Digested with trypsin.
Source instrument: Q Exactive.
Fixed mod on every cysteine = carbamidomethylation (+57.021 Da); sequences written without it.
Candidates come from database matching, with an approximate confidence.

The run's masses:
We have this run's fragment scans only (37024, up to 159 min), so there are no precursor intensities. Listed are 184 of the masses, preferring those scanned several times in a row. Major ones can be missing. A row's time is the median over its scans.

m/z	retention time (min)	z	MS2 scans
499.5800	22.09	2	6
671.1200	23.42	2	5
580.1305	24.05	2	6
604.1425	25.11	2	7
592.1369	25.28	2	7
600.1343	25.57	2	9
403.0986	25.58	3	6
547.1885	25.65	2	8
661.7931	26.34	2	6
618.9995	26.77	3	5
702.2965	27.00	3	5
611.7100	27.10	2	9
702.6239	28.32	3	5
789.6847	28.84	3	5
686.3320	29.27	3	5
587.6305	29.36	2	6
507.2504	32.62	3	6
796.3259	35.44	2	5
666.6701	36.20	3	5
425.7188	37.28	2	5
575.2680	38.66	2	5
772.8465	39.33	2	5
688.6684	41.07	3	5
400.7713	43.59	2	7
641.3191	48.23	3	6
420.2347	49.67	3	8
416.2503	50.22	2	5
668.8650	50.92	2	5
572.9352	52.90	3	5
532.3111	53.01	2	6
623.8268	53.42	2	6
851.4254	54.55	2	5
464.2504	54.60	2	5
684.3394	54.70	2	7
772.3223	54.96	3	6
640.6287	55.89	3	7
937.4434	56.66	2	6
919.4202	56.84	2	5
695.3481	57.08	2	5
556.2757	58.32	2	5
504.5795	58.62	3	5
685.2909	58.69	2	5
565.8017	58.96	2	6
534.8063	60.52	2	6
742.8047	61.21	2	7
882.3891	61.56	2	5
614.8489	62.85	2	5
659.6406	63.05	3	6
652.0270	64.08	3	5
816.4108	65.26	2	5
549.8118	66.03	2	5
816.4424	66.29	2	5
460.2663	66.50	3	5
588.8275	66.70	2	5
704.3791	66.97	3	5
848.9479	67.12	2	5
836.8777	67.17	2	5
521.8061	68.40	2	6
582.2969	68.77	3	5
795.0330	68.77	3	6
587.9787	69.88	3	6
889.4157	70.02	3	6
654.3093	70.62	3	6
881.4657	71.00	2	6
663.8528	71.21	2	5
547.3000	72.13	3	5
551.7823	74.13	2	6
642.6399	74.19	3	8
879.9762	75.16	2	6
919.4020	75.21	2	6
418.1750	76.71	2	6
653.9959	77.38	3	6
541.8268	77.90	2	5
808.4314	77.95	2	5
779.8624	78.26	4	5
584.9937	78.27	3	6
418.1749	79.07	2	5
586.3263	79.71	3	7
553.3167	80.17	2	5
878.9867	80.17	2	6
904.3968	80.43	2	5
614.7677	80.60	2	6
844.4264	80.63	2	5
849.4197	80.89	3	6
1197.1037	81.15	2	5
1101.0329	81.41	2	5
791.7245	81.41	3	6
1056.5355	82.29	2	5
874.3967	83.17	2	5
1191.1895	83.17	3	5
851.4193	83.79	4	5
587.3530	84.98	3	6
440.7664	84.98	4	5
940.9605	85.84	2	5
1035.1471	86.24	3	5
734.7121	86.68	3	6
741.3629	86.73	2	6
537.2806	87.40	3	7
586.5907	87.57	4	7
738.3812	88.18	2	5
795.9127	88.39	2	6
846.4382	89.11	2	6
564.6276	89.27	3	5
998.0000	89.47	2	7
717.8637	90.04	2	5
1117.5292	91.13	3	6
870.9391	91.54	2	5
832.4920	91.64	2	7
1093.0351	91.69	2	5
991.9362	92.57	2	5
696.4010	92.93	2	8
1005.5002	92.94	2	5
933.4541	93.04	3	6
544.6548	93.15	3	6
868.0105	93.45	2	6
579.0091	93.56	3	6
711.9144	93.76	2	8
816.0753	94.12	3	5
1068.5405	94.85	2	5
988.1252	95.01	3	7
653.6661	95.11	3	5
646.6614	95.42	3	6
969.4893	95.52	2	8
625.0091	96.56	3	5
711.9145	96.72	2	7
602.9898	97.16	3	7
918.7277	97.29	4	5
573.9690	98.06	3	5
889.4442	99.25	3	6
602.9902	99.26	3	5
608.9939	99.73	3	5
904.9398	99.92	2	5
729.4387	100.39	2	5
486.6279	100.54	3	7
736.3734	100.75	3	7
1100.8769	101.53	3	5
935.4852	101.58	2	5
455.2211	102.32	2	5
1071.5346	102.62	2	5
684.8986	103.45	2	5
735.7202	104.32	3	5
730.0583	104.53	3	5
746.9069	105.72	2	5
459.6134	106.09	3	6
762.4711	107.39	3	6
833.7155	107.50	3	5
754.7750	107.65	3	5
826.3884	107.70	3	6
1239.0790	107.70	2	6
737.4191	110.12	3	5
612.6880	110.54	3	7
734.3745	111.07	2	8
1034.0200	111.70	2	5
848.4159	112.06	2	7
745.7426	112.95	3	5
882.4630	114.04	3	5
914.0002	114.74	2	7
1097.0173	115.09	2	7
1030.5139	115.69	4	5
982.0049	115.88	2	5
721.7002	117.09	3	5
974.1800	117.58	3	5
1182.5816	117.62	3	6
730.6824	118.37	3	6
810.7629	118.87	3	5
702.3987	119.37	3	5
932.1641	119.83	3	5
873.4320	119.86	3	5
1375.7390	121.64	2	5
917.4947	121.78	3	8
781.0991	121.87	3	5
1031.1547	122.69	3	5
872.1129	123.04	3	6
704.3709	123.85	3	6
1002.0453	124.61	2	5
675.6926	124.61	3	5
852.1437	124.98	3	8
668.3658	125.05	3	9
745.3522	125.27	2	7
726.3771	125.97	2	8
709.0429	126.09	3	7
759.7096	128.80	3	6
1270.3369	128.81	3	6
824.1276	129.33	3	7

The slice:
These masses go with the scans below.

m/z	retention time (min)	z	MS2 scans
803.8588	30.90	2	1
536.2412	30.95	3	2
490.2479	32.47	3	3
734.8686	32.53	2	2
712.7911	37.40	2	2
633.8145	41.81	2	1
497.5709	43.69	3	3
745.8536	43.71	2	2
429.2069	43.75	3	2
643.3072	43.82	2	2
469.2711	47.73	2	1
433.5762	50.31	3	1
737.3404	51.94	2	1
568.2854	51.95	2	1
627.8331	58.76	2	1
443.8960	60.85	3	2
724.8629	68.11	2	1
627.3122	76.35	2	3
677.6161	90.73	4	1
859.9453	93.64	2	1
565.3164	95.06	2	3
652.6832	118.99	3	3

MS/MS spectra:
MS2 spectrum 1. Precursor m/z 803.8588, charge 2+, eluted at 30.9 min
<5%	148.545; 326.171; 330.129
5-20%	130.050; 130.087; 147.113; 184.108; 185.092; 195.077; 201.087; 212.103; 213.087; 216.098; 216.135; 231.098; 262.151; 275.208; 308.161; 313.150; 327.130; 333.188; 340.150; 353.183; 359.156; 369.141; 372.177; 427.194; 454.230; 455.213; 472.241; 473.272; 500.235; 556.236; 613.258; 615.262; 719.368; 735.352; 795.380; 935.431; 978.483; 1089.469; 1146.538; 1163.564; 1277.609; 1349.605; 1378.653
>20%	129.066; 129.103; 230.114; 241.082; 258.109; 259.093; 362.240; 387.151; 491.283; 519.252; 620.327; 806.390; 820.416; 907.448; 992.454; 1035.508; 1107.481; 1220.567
Best match: GAEELDGEADEESKK (prob. 0.99)
Peak labels: y(1) +K at 147.11, y(2) +K at 275.21, y(3) +S at 362.24, y(4) +E at 491.28, y(5) +E at 620.33, y(6) +D at 735.35, y(7) +A at 806.39, y(8) +E at 935.43, y(9) +G at 992.45, y(10) +D at 1107.48, y(11) +L at 1220.57, y(12) +E at 1349.61, b(2) +GA at 129.07, b(3) +E at 258.11, b(4) +E at 387.15, b(5) +L at 500.24, b(6) +D at 615.26, y(1)-H2O at 129.10, y(1)-NH3 at 130.09, y(4)-H2O at 473.27, y(10)-H2O at 1089.47, b(4)-H2O at 369.14, a(3) at 230.11, a(4) at 359.16, a(5) at 472.24, int. AE at 201.09, int. SK at 216.14, int. EE-CO at 231.10, int. EE-H2O at 241.08, int. EE at 259.09, int. AEE at 330.13, int. EEL at 372.18

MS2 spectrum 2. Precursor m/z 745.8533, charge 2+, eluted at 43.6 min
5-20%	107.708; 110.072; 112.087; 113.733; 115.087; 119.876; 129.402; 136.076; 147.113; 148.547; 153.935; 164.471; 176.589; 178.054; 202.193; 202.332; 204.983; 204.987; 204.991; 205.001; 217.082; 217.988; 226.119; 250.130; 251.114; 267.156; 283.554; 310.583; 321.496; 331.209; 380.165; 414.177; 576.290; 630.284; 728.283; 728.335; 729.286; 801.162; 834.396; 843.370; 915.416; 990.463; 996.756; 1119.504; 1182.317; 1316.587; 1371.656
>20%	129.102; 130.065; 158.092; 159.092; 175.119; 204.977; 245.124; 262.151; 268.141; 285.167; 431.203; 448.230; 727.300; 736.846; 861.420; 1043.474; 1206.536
Best match: QRSEEDGLQWSR (prob. 0.99)
Peak labels: y(1) +R at 175.12, y(2) +S at 262.15, y(3) +W at 448.23, y(4) +Q at 576.29, y(7) +DGL at 861.42, y(8) +E at 990.46, y(9) +E at 1119.50, y(10) +S at 1206.54, b(2) +QR at 285.17, b(5) +SEE at 630.28, b(8) +DGL at 915.42, b(9) +Q at 1043.47, b(11) +WS at 1316.59, y(1)-NH3 at 158.09, y(2)-NH3 at 245.12, y(3)-NH3 at 431.20, b(2)-H2O at 267.16, b(2)-NH3 at 268.14, b(6)-H2O at 727.30, b(6)-NH3 at 728.28, precursor-H2O^2 at 736.85, int. SE at 217.08, immonium R-NH3 at 112.09, immonium W at 159.09

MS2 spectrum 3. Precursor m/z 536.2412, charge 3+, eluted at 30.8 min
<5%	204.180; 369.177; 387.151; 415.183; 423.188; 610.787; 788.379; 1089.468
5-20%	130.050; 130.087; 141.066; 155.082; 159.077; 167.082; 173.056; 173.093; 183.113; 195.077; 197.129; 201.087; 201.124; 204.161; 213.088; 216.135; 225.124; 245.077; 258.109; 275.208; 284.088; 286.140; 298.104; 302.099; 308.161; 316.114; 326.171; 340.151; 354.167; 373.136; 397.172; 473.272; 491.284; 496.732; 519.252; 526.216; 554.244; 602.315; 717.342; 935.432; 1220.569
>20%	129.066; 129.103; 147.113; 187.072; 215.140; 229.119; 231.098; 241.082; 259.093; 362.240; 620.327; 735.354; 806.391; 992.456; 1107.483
Same neutral mass as scan 1, in a different charge state and at about the same time. Recurring here: that scan's y(4), y(5), y(6), y(7), y(8), y(9), y(10) and y(11).
Best match: GAEELDGEADEESKK (prob. 0.99)
Peak labels: y(1) +K at 147.11, y(2) +K at 275.21, y(3) +S at 362.24, y(4) +E at 491.28, y(5) +E at 620.33, y(6) +D at 735.35, y(7) +A at 806.39, y(8) +E at 935.43, y(9) +G at 992.46, y(9)^2 at 496.73, y(10) +D at 1107.48, y(10)^2 at 554.24, y(11) +L at 1220.57, y(11)^2 at 610.79, b(2) +GA at 129.07, b(3) +E at 258.11, b(4) +E at 387.15, y(1)-H2O at 129.10, y(1)-NH3 at 130.09, y(4)-H2O at 473.27, y(5)-H2O at 602.32, y(6)-H2O at 717.34, y(7)-H2O at 788.38, y(10)-H2O at 1089.47, int. GE-CO at 159.08, int. DG at 173.06, int. AE-CO at 173.09, int. GE at 187.07, int. AE at 201.09, int. LD-CO at 201.12, int. SK at 216.14, int. LD at 229.12, int. EE-CO at 231.10, int. EE-H2O at 241.08, int. DE at 245.08, int. EE at 259.09, int. DGE-H2O at 284.09, int. LDG at 286.14, int. EAD-H2O at 298.10, int. DGE at 302.10, int. EAD at 316.11, int. DGEA at 373.14, int. ELDG at 415.18

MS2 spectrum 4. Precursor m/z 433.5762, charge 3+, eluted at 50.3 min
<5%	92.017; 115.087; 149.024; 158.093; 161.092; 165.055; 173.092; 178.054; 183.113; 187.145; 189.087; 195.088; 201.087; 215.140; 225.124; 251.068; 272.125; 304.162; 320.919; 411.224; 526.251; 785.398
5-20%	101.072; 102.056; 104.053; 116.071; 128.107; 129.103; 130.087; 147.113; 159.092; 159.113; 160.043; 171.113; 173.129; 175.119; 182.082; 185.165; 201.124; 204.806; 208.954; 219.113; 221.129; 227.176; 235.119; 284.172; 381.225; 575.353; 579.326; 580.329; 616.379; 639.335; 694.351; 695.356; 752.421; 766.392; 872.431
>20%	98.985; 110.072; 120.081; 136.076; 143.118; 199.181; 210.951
Best match: LLVTSSSMVPHK (prob. 0.85)
Peak labels: y(1) +K at 147.11, y(2) +H at 284.17, y(3) +P at 381.23, y(7) at 785.40, y(8) +S at 872.43, b(2) +LL at 227.18, y(1)-H2O at 129.10, y(1)-NH3 at 130.09, a(2) at 199.18, immonium M at 104.05, immonium H at 110.07

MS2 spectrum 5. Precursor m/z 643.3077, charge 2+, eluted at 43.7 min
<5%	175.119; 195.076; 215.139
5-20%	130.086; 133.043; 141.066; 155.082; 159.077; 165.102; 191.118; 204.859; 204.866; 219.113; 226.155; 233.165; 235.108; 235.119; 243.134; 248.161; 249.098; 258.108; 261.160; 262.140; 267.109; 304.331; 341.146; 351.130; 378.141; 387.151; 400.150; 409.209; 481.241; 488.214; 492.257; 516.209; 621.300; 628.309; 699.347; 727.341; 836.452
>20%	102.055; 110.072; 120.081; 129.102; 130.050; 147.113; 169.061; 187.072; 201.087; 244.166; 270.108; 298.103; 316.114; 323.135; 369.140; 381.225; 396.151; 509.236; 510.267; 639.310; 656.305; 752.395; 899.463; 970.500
Best match: EGEAFLEEHPK (prob. 0.99)
Peak labels: y(1) +K at 147.11, y(2) +P at 244.17, y(3) +H at 381.23, y(4) +E at 510.27, y(5) +E at 639.31, y(6) +L at 752.40, y(7) +F at 899.46, y(8) +A at 970.50, b(2) +EG at 187.07, b(3) +E at 316.11, b(4) +A at 387.15, y(1)-H2O at 129.10, y(1)-NH3 at 130.09, y(2)-H2O at 226.16, y(4)-H2O at 492.26, y(5)-H2O at 621.30, b(2)-H2O at 169.06, b(3)-H2O at 298.10, b(4)-H2O at 369.14, b(5)-H2O at 516.21, a(1) at 102.06, a(2) at 159.08, int. AF-CO at 191.12, int. EA at 201.09, int. LE-CO at 215.14, int. AF at 219.11, int. FL-CO at 233.17, int. HP at 235.12, int. LE at 243.13, int. EH-H2O at 249.10, int. GEA at 258.11, int. FL at 261.16, int. EH at 267.11, int. EEH-H2O at 378.14, int. EEH at 396.15, int. LEEH at 509.24, immonium H at 110.07, immonium F at 120.08

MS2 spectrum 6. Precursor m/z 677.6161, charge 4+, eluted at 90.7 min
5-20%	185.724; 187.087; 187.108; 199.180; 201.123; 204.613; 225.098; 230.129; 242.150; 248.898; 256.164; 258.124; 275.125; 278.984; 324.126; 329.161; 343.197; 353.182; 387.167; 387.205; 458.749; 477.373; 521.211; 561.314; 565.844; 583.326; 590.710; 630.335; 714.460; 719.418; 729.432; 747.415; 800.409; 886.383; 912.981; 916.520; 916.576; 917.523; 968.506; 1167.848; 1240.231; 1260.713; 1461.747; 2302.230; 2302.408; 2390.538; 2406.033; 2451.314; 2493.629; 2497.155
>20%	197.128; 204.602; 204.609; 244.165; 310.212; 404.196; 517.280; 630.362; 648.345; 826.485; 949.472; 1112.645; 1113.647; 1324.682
Best match: RTFVGSVSDYVLHHSPVPVIICPK (prob. 0.99)
Peak labels: y(2) +PK at 244.17, y(3) +C at 404.20, y(4) +I at 517.28, y(5) +I at 630.36, y(6) +V at 729.43, y(7) +P at 826.49, b(5) at 561.31, b(6) +S at 648.35, b(7) +V at 747.42, b(9) +SD at 949.47, b(12) +YVL at 1324.68, b(13) +H at 1461.75, y(3)-NH3 at 387.17, b(6)-H2O at 630.34, a(7) at 719.42, int. SV at 187.11, int. PV at 197.13, int. HS at 225.10, int. HH at 275.13, int. PVI at 310.21, int. VGSV at 343.20, int. IIC at 387.21, int. PVIIC at 583.33

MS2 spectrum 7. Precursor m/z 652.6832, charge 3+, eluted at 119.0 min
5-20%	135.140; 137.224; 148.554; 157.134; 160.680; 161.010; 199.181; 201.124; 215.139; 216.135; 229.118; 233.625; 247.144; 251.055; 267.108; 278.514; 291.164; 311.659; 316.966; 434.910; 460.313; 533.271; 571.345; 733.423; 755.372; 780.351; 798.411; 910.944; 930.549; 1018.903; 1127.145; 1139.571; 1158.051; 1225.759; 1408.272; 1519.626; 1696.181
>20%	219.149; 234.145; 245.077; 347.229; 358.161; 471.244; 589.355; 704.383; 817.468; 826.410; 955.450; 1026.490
Best match: VFLEHEAEAIIDELLSK (prob. 0.99)
Peak labels: y(2) +SK at 234.15, y(3) +L at 347.23, y(4) +L at 460.31, y(5) +E at 589.36, y(6) +D at 704.38, y(7) +I at 817.47, y(8) +I at 930.55, b(2) +VF at 247.14, b(6) at 755.37, b(7) +A at 826.41, b(8) +E at 955.45, b(9) +A at 1026.49, b(10) +I at 1139.57, y(2)-H2O at 216.14, y(5)-H2O at 571.35, a(2) at 219.15, a(7) at 798.41, int. LS at 201.12, int. ID at 229.12, int. DE at 245.08, int. EH at 267.11, int. IDE at 358.16, int. IIDE at 471.24

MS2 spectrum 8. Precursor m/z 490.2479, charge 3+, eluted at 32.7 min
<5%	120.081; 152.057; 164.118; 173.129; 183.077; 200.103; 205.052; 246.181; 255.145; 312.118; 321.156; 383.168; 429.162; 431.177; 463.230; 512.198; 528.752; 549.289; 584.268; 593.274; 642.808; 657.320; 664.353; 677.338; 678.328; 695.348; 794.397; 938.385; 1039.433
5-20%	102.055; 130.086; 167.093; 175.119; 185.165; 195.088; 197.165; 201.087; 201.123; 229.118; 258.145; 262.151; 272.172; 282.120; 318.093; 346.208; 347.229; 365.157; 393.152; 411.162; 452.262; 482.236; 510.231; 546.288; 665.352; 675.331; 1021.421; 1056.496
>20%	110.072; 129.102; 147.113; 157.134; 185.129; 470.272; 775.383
Best match: ALVESGHPESDTVK (prob. 0.99)
Peak labels: y(1) +K at 147.11, y(2) +V at 246.18, y(3) +T at 347.23, y(5) +SD at 549.29, y(6) +E at 678.33, y(7) +P at 775.38, y(10) +SGH at 1056.50, y(10)^2 at 528.75, y(11)^2 +E at 593.27, y(12)^2 +V at 642.81, b(2) +AL at 185.13, y(1)-H2O at 129.10, y(1)-NH3 at 130.09, y(11)-H2O^2 at 584.27, a(2) at 157.13, int. GH-CO at 167.09, int. TV-CO at 173.13, int. GH at 195.09, int. TV at 201.12, int. VE at 229.12, int. SGH at 282.12, int. ESGH at 411.16, int. PESD at 429.16, immonium E at 102.06, immonium H at 110.07

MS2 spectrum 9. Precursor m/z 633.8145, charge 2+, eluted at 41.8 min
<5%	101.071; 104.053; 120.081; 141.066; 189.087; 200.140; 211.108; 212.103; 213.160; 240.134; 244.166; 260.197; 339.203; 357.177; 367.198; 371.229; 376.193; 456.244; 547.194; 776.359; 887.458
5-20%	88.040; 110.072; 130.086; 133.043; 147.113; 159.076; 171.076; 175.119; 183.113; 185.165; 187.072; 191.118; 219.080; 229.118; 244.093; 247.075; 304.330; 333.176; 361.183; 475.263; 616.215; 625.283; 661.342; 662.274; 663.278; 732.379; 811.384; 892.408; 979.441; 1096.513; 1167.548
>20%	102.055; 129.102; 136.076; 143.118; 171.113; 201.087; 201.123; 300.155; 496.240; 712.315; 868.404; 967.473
Best match: VAEVGVSEYGEK (prob. 0.99)
Peak labels: y(1) +K at 147.11, y(3) +GE at 333.18, y(4) +Y at 496.24, y(5) +E at 625.28, y(6) +S at 712.32, y(7) +V at 811.38, y(8) +G at 868.40, y(9) +V at 967.47, y(10) +E at 1096.51, y(11) +A at 1167.55, b(2) +VA at 171.11, b(3) +E at 300.16, b(5) +VG at 456.24, y(1)-H2O at 129.10, y(1)-NH3 at 130.09, a(2) at 143.12, int. GE-CO at 159.08, int. GE at 187.07, int. AE at 201.09, int. EV-CO at 201.12, int. EV-H2O at 211.11, int. EV at 229.12, int. AEVG at 357.18, immonium E at 102.06, immonium Y at 136.08

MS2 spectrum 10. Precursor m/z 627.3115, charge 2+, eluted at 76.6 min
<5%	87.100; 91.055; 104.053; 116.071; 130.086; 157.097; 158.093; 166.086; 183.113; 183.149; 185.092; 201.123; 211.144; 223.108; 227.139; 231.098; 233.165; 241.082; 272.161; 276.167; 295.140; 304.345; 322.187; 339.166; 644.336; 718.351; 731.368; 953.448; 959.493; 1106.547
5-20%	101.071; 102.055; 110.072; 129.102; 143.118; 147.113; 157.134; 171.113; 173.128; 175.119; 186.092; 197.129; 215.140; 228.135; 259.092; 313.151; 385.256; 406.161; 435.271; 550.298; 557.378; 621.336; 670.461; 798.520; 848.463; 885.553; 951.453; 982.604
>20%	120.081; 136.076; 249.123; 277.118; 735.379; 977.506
Best match: FEEINADLFR (prob. 0.99)
Peak labels: y(1) +R at 175.12, y(2) +F at 322.19, y(3) +L at 435.27, y(4) +D at 550.30, y(5) +A at 621.34, y(6) +N at 735.38, y(7) +I at 848.46, y(8) +E at 977.51, y(9) +E at 1106.55, b(2) +FE at 277.12, b(3) +E at 406.16, y(1)-NH3 at 158.09, y(6)-NH3 at 718.35, y(8)-H2O at 959.49, a(2) at 249.12, int. IN at 228.14, int. EE-CO at 231.10, int. EE-H2O at 241.08, int. EE at 259.09, immonium E at 102.06, immonium F at 120.08

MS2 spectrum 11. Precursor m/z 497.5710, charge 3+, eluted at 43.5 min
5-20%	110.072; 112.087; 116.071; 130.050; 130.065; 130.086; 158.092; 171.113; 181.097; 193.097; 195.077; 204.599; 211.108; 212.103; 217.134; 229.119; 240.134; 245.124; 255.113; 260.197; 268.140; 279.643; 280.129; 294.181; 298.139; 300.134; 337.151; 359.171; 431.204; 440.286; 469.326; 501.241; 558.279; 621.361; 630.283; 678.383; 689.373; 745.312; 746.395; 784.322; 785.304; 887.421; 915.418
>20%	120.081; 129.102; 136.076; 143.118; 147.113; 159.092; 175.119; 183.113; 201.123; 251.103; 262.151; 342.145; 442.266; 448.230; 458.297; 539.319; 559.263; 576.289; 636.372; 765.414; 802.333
Same neutral mass as scan 2, at another charge and at about the same time. The peaks in common include that scan's b(5), b(8), y(1), y(2), y(3) and y(4).
Best match: QRSEEDGLQWSR (prob. 0.99)
Peak labels: y(1) +R at 175.12, y(2) +S at 262.15, y(3) +W at 448.23, y(4) +Q at 576.29, y(5) +L at 689.37, y(6) +G at 746.40, b(4) at 501.24, b(5) +E at 630.28, b(6) +D at 745.31, b(7) +G at 802.33, b(8) +L at 915.42, y(1)-NH3 at 158.09, y(2)-NH3 at 245.12, y(3)-NH3 at 431.20, y(4)-H2O at 558.28, y(4)-NH3 at 559.26, y(4)-H2O^2 at 279.64, b(2)-NH3 at 268.14, b(7)-H2O at 784.32, b(7)-NH3 at 785.30, a(8) at 887.42, immonium R-NH3 at 112.09, immonium W at 159.09

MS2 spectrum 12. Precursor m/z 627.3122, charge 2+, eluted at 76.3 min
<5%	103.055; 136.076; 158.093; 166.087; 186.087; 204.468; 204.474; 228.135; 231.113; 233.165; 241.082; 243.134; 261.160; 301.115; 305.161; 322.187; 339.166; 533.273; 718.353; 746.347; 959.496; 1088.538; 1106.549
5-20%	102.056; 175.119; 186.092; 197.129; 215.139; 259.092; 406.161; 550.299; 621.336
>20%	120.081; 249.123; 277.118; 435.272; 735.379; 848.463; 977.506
The same precursor as scan 10 and at about the same time. Recurring here: scan 10's y(2), y(3), y(4), y(5), y(6), y(7), y(8) and y(9).
Best match: FEEINADLFR (prob. 0.99)
Peak labels: y(1) +R at 175.12, y(2) +F at 322.19, y(3) +L at 435.27, y(4) +D at 550.30, y(5) +A at 621.34, y(6) +N at 735.38, y(7) +I at 848.46, y(8) +E at 977.51, y(9) +E at 1106.55, b(2) +FE at 277.12, b(3) +E at 406.16, y(1)-NH3 at 158.09, y(2)-NH3 at 305.16, y(4)-NH3 at 533.27, y(6)-NH3 at 718.35, y(8)-H2O at 959.50, y(9)-H2O at 1088.54, a(2) at 249.12, int. NA at 186.09, int. EI-CO at 215.14, int. IN at 228.14, int. LF-CO at 233.17, int. EE-H2O at 241.08, int. EI at 243.13, int. EE at 259.09, int. LF at 261.16, int. NAD at 301.12, immonium E at 102.06, immonium F at 120.08

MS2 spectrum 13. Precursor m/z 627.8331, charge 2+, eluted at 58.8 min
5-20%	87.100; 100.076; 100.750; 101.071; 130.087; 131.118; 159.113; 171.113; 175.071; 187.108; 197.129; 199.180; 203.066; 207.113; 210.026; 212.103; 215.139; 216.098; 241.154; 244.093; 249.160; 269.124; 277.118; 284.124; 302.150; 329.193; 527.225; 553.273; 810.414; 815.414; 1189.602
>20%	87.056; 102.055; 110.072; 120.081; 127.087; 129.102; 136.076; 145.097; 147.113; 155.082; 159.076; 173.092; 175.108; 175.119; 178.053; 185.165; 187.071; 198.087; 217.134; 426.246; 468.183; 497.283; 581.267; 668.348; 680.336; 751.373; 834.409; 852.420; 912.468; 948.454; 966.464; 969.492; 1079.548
Best match: TALGPFGNAPPGR (prob. 0.99)
Peak labels: y(1) +R at 175.12, y(3) +PG at 329.19, y(4) +P at 426.25, y(5) +A at 497.28, y(7) +GN at 668.35, y(8) +F at 815.41, y(9) +P at 912.47, y(10) +G at 969.49, b(2) +TA at 173.09, b(2)-H2O at 155.08, a(2) at 145.10, int. GPF at 302.15, immonium N at 87.06, immonium F at 120.08

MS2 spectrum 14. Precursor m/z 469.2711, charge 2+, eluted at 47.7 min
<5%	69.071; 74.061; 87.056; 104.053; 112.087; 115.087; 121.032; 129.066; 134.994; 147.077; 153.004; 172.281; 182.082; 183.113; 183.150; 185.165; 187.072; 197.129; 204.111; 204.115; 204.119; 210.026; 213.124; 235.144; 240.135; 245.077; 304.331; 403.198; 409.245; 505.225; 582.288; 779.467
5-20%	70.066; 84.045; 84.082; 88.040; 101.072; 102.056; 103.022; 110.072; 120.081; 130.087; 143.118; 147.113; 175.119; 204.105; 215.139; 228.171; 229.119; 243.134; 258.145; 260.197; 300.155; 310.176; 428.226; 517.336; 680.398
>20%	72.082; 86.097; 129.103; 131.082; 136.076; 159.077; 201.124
Best match: SAVYGTVLK (prob. 0.70)
Peak labels: y(1) +K at 147.11, y(2) +L at 260.20, y(5) +GTV at 517.34, y(6) +Y at 680.40, y(7) +V at 779.47, b(2) +SA at 159.08, b(3) +V at 258.15, y(1)-H2O at 129.10, y(1)-NH3 at 130.09, b(3)-H2O at 240.14, b(4)-H2O at 403.20, a(2) at 131.08, int. TV-H2O at 183.11, int. TV at 201.12, immonium V at 72.08, immonium T at 74.06, immonium K-NH3 at 84.08, immonium L/I at 86.10, immonium Y at 136.08

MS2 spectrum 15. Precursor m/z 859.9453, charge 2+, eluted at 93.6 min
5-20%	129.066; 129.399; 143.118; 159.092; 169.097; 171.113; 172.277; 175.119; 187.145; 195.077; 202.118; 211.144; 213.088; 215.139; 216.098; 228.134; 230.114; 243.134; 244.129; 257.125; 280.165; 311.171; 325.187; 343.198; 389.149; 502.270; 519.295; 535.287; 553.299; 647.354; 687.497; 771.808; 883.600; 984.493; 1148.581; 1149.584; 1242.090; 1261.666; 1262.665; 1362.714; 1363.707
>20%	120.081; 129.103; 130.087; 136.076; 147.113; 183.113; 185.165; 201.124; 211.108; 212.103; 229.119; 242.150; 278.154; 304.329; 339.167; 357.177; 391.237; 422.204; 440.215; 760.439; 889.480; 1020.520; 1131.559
Best match: EVQTLQMELQQIMK (prob. 0.99)
Peak labels: y(1) +K at 147.11, y(2) +M at 278.15, y(3) +I at 391.24, y(4) +Q at 519.30, y(5) +Q at 647.35, y(6) +L at 760.44, y(7) +E at 889.48, y(8) +M at 1020.52, y(9) +Q at 1148.58, y(10) +L at 1261.67, y(11) +T at 1362.71, b(2) +EV at 229.12, b(3) +Q at 357.18, y(1)-H2O at 129.10, y(1)-NH3 at 130.09, y(4)-NH3 at 502.27, y(9)-NH3 at 1131.56, b(2)-H2O at 211.11, b(3)-H2O at 339.17, b(4)-H2O at 440.22, b(5)-H2O at 553.30, a(2) at 201.12, int. TL-CO at 187.15, int. QT-CO at 202.12, int. QT-H2O at 212.10, int. TL at 215.14, int. VQ at 228.13, int. QT at 230.11, int. LQ at 242.15, int. EL at 243.13, int. QQ at 257.13, int. QTL-H2O at 325.19, int. QTL at 343.20, int. QME at 389.15, y(9) 13C at 1149.58, y(10) 13C at 1262.67, y(11) 13C at 1363.71

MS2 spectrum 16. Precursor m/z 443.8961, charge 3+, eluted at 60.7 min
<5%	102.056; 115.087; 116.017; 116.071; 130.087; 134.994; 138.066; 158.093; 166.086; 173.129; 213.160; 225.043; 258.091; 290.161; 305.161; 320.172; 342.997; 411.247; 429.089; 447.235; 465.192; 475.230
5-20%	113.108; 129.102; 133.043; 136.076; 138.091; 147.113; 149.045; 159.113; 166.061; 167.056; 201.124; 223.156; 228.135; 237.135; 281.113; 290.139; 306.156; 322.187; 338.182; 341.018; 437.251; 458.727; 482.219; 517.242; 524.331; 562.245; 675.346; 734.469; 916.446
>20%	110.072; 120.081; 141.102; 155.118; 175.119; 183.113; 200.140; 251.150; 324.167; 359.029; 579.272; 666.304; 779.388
Best match: NLSVHLSPCFR (prob. 0.99)
Peak labels: y(1) +R at 175.12, y(2) +F at 322.19, y(3) +C at 482.22, y(4) +P at 579.27, y(4)^2 at 290.14, y(5) +S at 666.30, y(6) +L at 779.39, y(7) +H at 916.45, y(7)^2 at 458.73, b(2) +NL at 228.14, y(1)-NH3 at 158.09, y(2)-NH3 at 305.16, y(3)-NH3 at 465.19, y(4)-NH3 at 562.25, a(2) at 200.14, int. LS-CO at 173.13, int. LS-H2O at 183.11, int. LS at 201.12, int. HL-CO at 223.16, int. VH at 237.14, int. HL at 251.15, int. PC at 258.09, int. SVH-H2O at 306.16, int. HLS-H2O at 320.17, int. SVH at 324.17, int. HLS at 338.18, int. LSVH at 437.25, immonium H at 110.07, immonium F at 120.08, immonium C(cam) at 133.04

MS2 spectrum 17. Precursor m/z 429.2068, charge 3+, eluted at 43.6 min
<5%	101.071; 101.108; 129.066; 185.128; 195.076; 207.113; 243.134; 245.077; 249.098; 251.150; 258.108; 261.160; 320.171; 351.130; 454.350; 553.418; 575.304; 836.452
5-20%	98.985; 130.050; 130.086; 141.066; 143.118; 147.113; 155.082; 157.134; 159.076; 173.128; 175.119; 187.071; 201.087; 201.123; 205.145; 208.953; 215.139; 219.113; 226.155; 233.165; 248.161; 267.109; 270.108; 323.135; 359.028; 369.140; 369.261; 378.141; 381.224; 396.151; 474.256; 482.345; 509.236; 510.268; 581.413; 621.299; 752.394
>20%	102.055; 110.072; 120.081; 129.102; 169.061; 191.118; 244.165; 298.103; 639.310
Same neutral mass as scan 5, at another charge and at about the same time. Recurring here: that scan's b(2), y(1), y(2), y(3), y(4), y(5) and y(6).
Best match: EGEAFLEEHPK (prob. 0.99)
Peak labels: y(1) +K at 147.11, y(2) +P at 244.17, y(3) +H at 381.22, y(3)^2 at 191.12, y(4) +E at 510.27, y(5) +E at 639.31, y(6) +L at 752.39, b(2) +EG at 187.07, y(1)-H2O at 129.10, y(1)-NH3 at 130.09, y(2)-H2O at 226.16, y(5)-H2O at 621.30, b(2)-H2O at 169.06, b(3)-H2O at 298.10, b(4)-H2O at 369.14, a(1) at 102.06, a(2) at 159.08, int. EA at 201.09, int. LE-CO at 215.14, int. AF at 219.11, int. FL-CO at 233.17, int. LE at 243.13, int. EH-H2O at 249.10, int. GEA at 258.11, int. FL at 261.16, int. EH at 267.11, int. EEH-H2O at 378.14, int. EEH at 396.15, int. LEEH at 509.24, immonium K at 101.11, immonium H at 110.07, immonium F at 120.08

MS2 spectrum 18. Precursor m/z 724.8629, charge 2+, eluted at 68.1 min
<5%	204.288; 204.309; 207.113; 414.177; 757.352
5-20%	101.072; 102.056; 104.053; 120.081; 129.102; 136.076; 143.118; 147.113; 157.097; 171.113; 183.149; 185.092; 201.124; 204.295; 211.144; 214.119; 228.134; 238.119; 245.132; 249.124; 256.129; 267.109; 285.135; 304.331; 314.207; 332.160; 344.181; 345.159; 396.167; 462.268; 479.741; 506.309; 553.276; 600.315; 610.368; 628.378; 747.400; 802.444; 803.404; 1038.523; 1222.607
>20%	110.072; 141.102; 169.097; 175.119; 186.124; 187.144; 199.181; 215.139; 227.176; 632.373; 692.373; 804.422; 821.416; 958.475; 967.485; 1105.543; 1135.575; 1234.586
Best match: TIEFHEGELAFR (prob. 0.99)
Peak labels: y(1) +R at 175.12, y(4) +LAF at 506.31, y(6) +GE at 692.37, y(7) +E at 821.42, y(8) +H at 958.48, y(8)^2 at 479.74, y(9) +F at 1105.54, y(9)^2 at 553.28, y(10) +E at 1234.59, b(2) +TI at 215.14, b(3) +E at 344.18, b(6) +FHE at 757.35, y(7)-H2O at 803.40, a(2) at 187.14, int. HE at 267.11, int. FH at 285.14, int. EFH-H2O at 396.17, int. EFH at 414.18, immonium E at 102.06, immonium H at 110.07, immonium F at 120.08

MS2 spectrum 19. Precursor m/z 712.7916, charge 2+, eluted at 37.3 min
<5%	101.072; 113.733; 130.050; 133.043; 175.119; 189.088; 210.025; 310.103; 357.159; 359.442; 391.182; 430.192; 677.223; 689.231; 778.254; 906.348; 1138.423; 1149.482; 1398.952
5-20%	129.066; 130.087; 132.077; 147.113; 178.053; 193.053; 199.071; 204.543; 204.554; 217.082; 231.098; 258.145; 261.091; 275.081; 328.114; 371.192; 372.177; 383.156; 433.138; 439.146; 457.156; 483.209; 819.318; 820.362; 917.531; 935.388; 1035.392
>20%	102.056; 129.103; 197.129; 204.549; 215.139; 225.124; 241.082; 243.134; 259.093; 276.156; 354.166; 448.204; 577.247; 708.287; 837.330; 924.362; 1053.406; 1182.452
Best match: ELEESEMEGDEK (prob. 0.99)
Peak labels: y(1) +K at 147.11, y(2) +E at 276.16, y(3) +D at 391.18, y(4) +G at 448.20, y(5) +E at 577.25, y(6) +M at 708.29, y(7) +E at 837.33, y(8) +S at 924.36, y(9) +E at 1053.41, y(10) +E at 1182.45, b(2) +EL at 243.13, b(3) +E at 372.18, y(1)-H2O at 129.10, y(1)-NH3 at 130.09, y(2)-H2O at 258.15, y(4)-H2O at 430.19, y(7)-H2O at 819.32, y(8)-H2O at 906.35, y(9)-H2O at 1035.39, b(2)-H2O at 225.12, b(3)-H2O at 354.17, b(4)-H2O at 483.21, a(1) at 102.06, a(2) at 215.14, int. ES-CO at 189.09, int. ES-H2O at 199.07, int. ES at 217.08, int. EE-CO at 231.10, int. EE-H2O at 241.08, int. EE at 259.09, int. EM at 261.09, int. MEGD at 433.14

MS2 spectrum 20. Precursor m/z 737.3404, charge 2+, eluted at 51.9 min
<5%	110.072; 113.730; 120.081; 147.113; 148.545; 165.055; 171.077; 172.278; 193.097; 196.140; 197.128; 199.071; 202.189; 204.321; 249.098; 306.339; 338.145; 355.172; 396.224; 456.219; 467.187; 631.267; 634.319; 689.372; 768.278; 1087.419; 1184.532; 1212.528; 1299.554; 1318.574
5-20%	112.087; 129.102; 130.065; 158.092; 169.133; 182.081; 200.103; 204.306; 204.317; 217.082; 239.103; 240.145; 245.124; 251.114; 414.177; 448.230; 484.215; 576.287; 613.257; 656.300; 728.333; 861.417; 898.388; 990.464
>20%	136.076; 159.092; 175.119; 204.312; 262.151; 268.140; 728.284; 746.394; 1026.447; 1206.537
Against scan 11, this peptide measures about 17.02 Da lighter. Recurring here: scan 11's y(1), y(2), y(3), y(4), y(5) and y(6). Shifted by that mass: that scan's b(4) to 484.22, b(5) to 613.26, b(6) to 728.28, b(8) to 898.39.
Best match: [-17.0265]-QRSEEDGLQWSR (prob. 0.99)
Peak labels: y(1) +R at 175.12, y(2) +S at 262.15, y(3) +W at 448.23, y(4) +Q at 576.29, y(5) +L at 689.37, y(6) +G at 746.39, y(7) +D at 861.42, y(8) +E at 990.46, y(10) +SE at 1206.54, b(2) +[-17.0265]-QR at 268.14, b(3) +S at 355.17, b(4) +E at 484.22, b(5) +E at 613.26, b(6) +D at 728.28, b(8) +GL at 898.39, b(9) +Q at 1026.45, b(10) +W at 1212.53, b(11) +S at 1299.55, y(1)-NH3 at 158.09, y(2)-NH3 at 245.12, b(2)-NH3 at 251.11, b(3)-NH3 at 338.15, b(4)-NH3 at 467.19, b(7)-NH3 at 768.28, a(2) at 240.15, a(4) at 456.22, a(10) at 1184.53, precursor-H2O^2 at 728.33, int. SE-H2O at 199.07, int. SE at 217.08, immonium R-NH3 at 112.09, immonium W at 159.09

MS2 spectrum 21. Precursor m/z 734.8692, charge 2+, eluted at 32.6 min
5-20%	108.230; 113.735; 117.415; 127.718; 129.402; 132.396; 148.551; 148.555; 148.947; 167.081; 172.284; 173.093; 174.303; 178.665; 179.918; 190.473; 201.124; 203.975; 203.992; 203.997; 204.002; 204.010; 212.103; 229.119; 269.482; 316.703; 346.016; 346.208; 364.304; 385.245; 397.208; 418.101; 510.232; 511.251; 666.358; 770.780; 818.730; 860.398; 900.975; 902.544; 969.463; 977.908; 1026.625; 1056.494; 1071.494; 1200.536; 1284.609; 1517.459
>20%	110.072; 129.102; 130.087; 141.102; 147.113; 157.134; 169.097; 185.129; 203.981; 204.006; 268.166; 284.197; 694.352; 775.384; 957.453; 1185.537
The same neutral mass as scan 8, at another charge and at about the same time. The peaks in common include scan 8's b(2), y(1), y(7) and y(10).
Best match: ALVESGHPESDTVK (prob. 0.90)
Peak labels: y(1) +K at 147.11, y(7) at 775.38, y(9) +GH at 969.46, y(10) +S at 1056.49, y(11) +E at 1185.54, y(12) +V at 1284.61, b(2) +AL at 185.13, b(3) +V at 284.20, b(7) at 694.35, y(1)-H2O at 129.10, y(1)-NH3 at 130.09, a(2) at 157.13, a(7) at 666.36, immonium H at 110.07

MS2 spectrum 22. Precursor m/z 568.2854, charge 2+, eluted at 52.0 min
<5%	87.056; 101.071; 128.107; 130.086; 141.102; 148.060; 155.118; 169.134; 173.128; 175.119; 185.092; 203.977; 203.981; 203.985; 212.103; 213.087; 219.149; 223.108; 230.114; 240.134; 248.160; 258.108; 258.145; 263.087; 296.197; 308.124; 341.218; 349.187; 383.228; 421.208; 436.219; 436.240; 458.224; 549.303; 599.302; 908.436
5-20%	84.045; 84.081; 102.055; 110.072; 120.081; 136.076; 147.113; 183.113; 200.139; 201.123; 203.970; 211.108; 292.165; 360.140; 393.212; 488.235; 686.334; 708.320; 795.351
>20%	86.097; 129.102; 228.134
Best match: LNLSGYKPDE (prob. 0.99)
Peak labels: y(1) +E at 148.06, y(2) +D at 263.09, y(3) +P at 360.14, y(4) +K at 488.24, y(6) +GY at 708.32, y(7) +S at 795.35, y(8) +L at 908.44, b(2) +LN at 228.13, b(3) +L at 341.22, b(2)-NH3 at 211.11, a(2) at 200.14, int. LS-CO at 173.13, int. LS-H2O at 183.11, int. PD-CO at 185.09, int. LS at 201.12, int. PD at 213.09, int. LSG-H2O at 240.13, int. LSG at 258.15, int. YK at 292.17, int. SGY at 308.12, int. GYK at 349.19, int. LSGY at 421.21, int. SGYK at 436.22, immonium E-H2O at 84.05, immonium K-NH3 at 84.08, immonium L/I at 86.10, immonium N at 87.06, immonium E at 102.06, immonium Y at 136.08

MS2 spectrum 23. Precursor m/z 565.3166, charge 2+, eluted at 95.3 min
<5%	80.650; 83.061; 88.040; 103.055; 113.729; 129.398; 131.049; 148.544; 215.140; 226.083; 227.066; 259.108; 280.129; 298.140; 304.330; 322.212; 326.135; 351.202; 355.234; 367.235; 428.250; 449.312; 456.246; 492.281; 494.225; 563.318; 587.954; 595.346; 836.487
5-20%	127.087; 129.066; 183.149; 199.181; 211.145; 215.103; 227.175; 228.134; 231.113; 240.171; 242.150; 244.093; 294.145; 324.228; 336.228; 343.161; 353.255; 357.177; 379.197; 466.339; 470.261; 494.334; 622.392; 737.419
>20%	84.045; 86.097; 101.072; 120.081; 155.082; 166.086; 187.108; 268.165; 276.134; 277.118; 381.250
Best match: GPILLQDVQF (prob. 0.99)
Peak labels: y(1) +F at 166.09, y(2) +Q at 294.15, b(2) +GP at 155.08, b(3) +I at 268.17, b(4) +L at 381.25, b(5) +L at 494.33, b(6) +Q at 622.39, b(7) +D at 737.42, b(8) +V at 836.49, y(2)-H2O at 276.13, y(2)-NH3 at 277.12, a(2) at 127.09, a(3) at 240.17, a(4) at 353.26, a(5) at 466.34, int. PI-CO at 183.15, int. DV-CO at 187.11, int. IL-CO at 199.18, int. PI at 211.15, int. DV at 215.10, int. IL at 227.18, int. VQ at 228.13, int. LQ at 242.15, int. QD at 244.09, int. PIL at 324.23, int. QDV at 343.16, int. LLQ at 355.23, int. LQD at 357.18, int. LQDV at 456.25, int. LLQD at 470.26, immonium Q-NH3 at 84.05, immonium L/I at 86.10, immonium D at 88.04, immonium Q at 101.07, immonium F at 120.08

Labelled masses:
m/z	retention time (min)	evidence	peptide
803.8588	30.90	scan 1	GAEELDGEADEESKK
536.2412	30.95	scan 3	GAEELDGEADEESKK
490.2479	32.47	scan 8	ALVESGHPESDTVK
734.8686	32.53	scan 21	ALVESGHPESDTVK
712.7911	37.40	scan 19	ELEESEMEGDEK
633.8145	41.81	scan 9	VAEVGVSEYGEK
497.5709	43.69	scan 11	QRSEEDGLQWSR
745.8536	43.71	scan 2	QRSEEDGLQWSR
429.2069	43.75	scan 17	EGEAFLEEHPK
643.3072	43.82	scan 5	EGEAFLEEHPK
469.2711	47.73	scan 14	SAVYGTVLK (uncertain)
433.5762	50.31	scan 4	LLVTSSSMVPHK
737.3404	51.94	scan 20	[-17.0265]-QRSEEDGLQWSR
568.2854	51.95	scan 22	LNLSGYKPDE
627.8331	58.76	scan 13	TALGPFGNAPPGR
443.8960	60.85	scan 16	NLSVHLSPCFR
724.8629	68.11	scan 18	TIEFHEGELAFR
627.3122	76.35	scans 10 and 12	FEEINADLFR
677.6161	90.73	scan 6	RTFVGSVSDYVLHHSPVPVIICPK
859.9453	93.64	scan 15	EVQTLQMELQQIMK
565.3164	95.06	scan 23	GPILLQDVQF
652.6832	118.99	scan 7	VFLEHEAEAIIDELLSK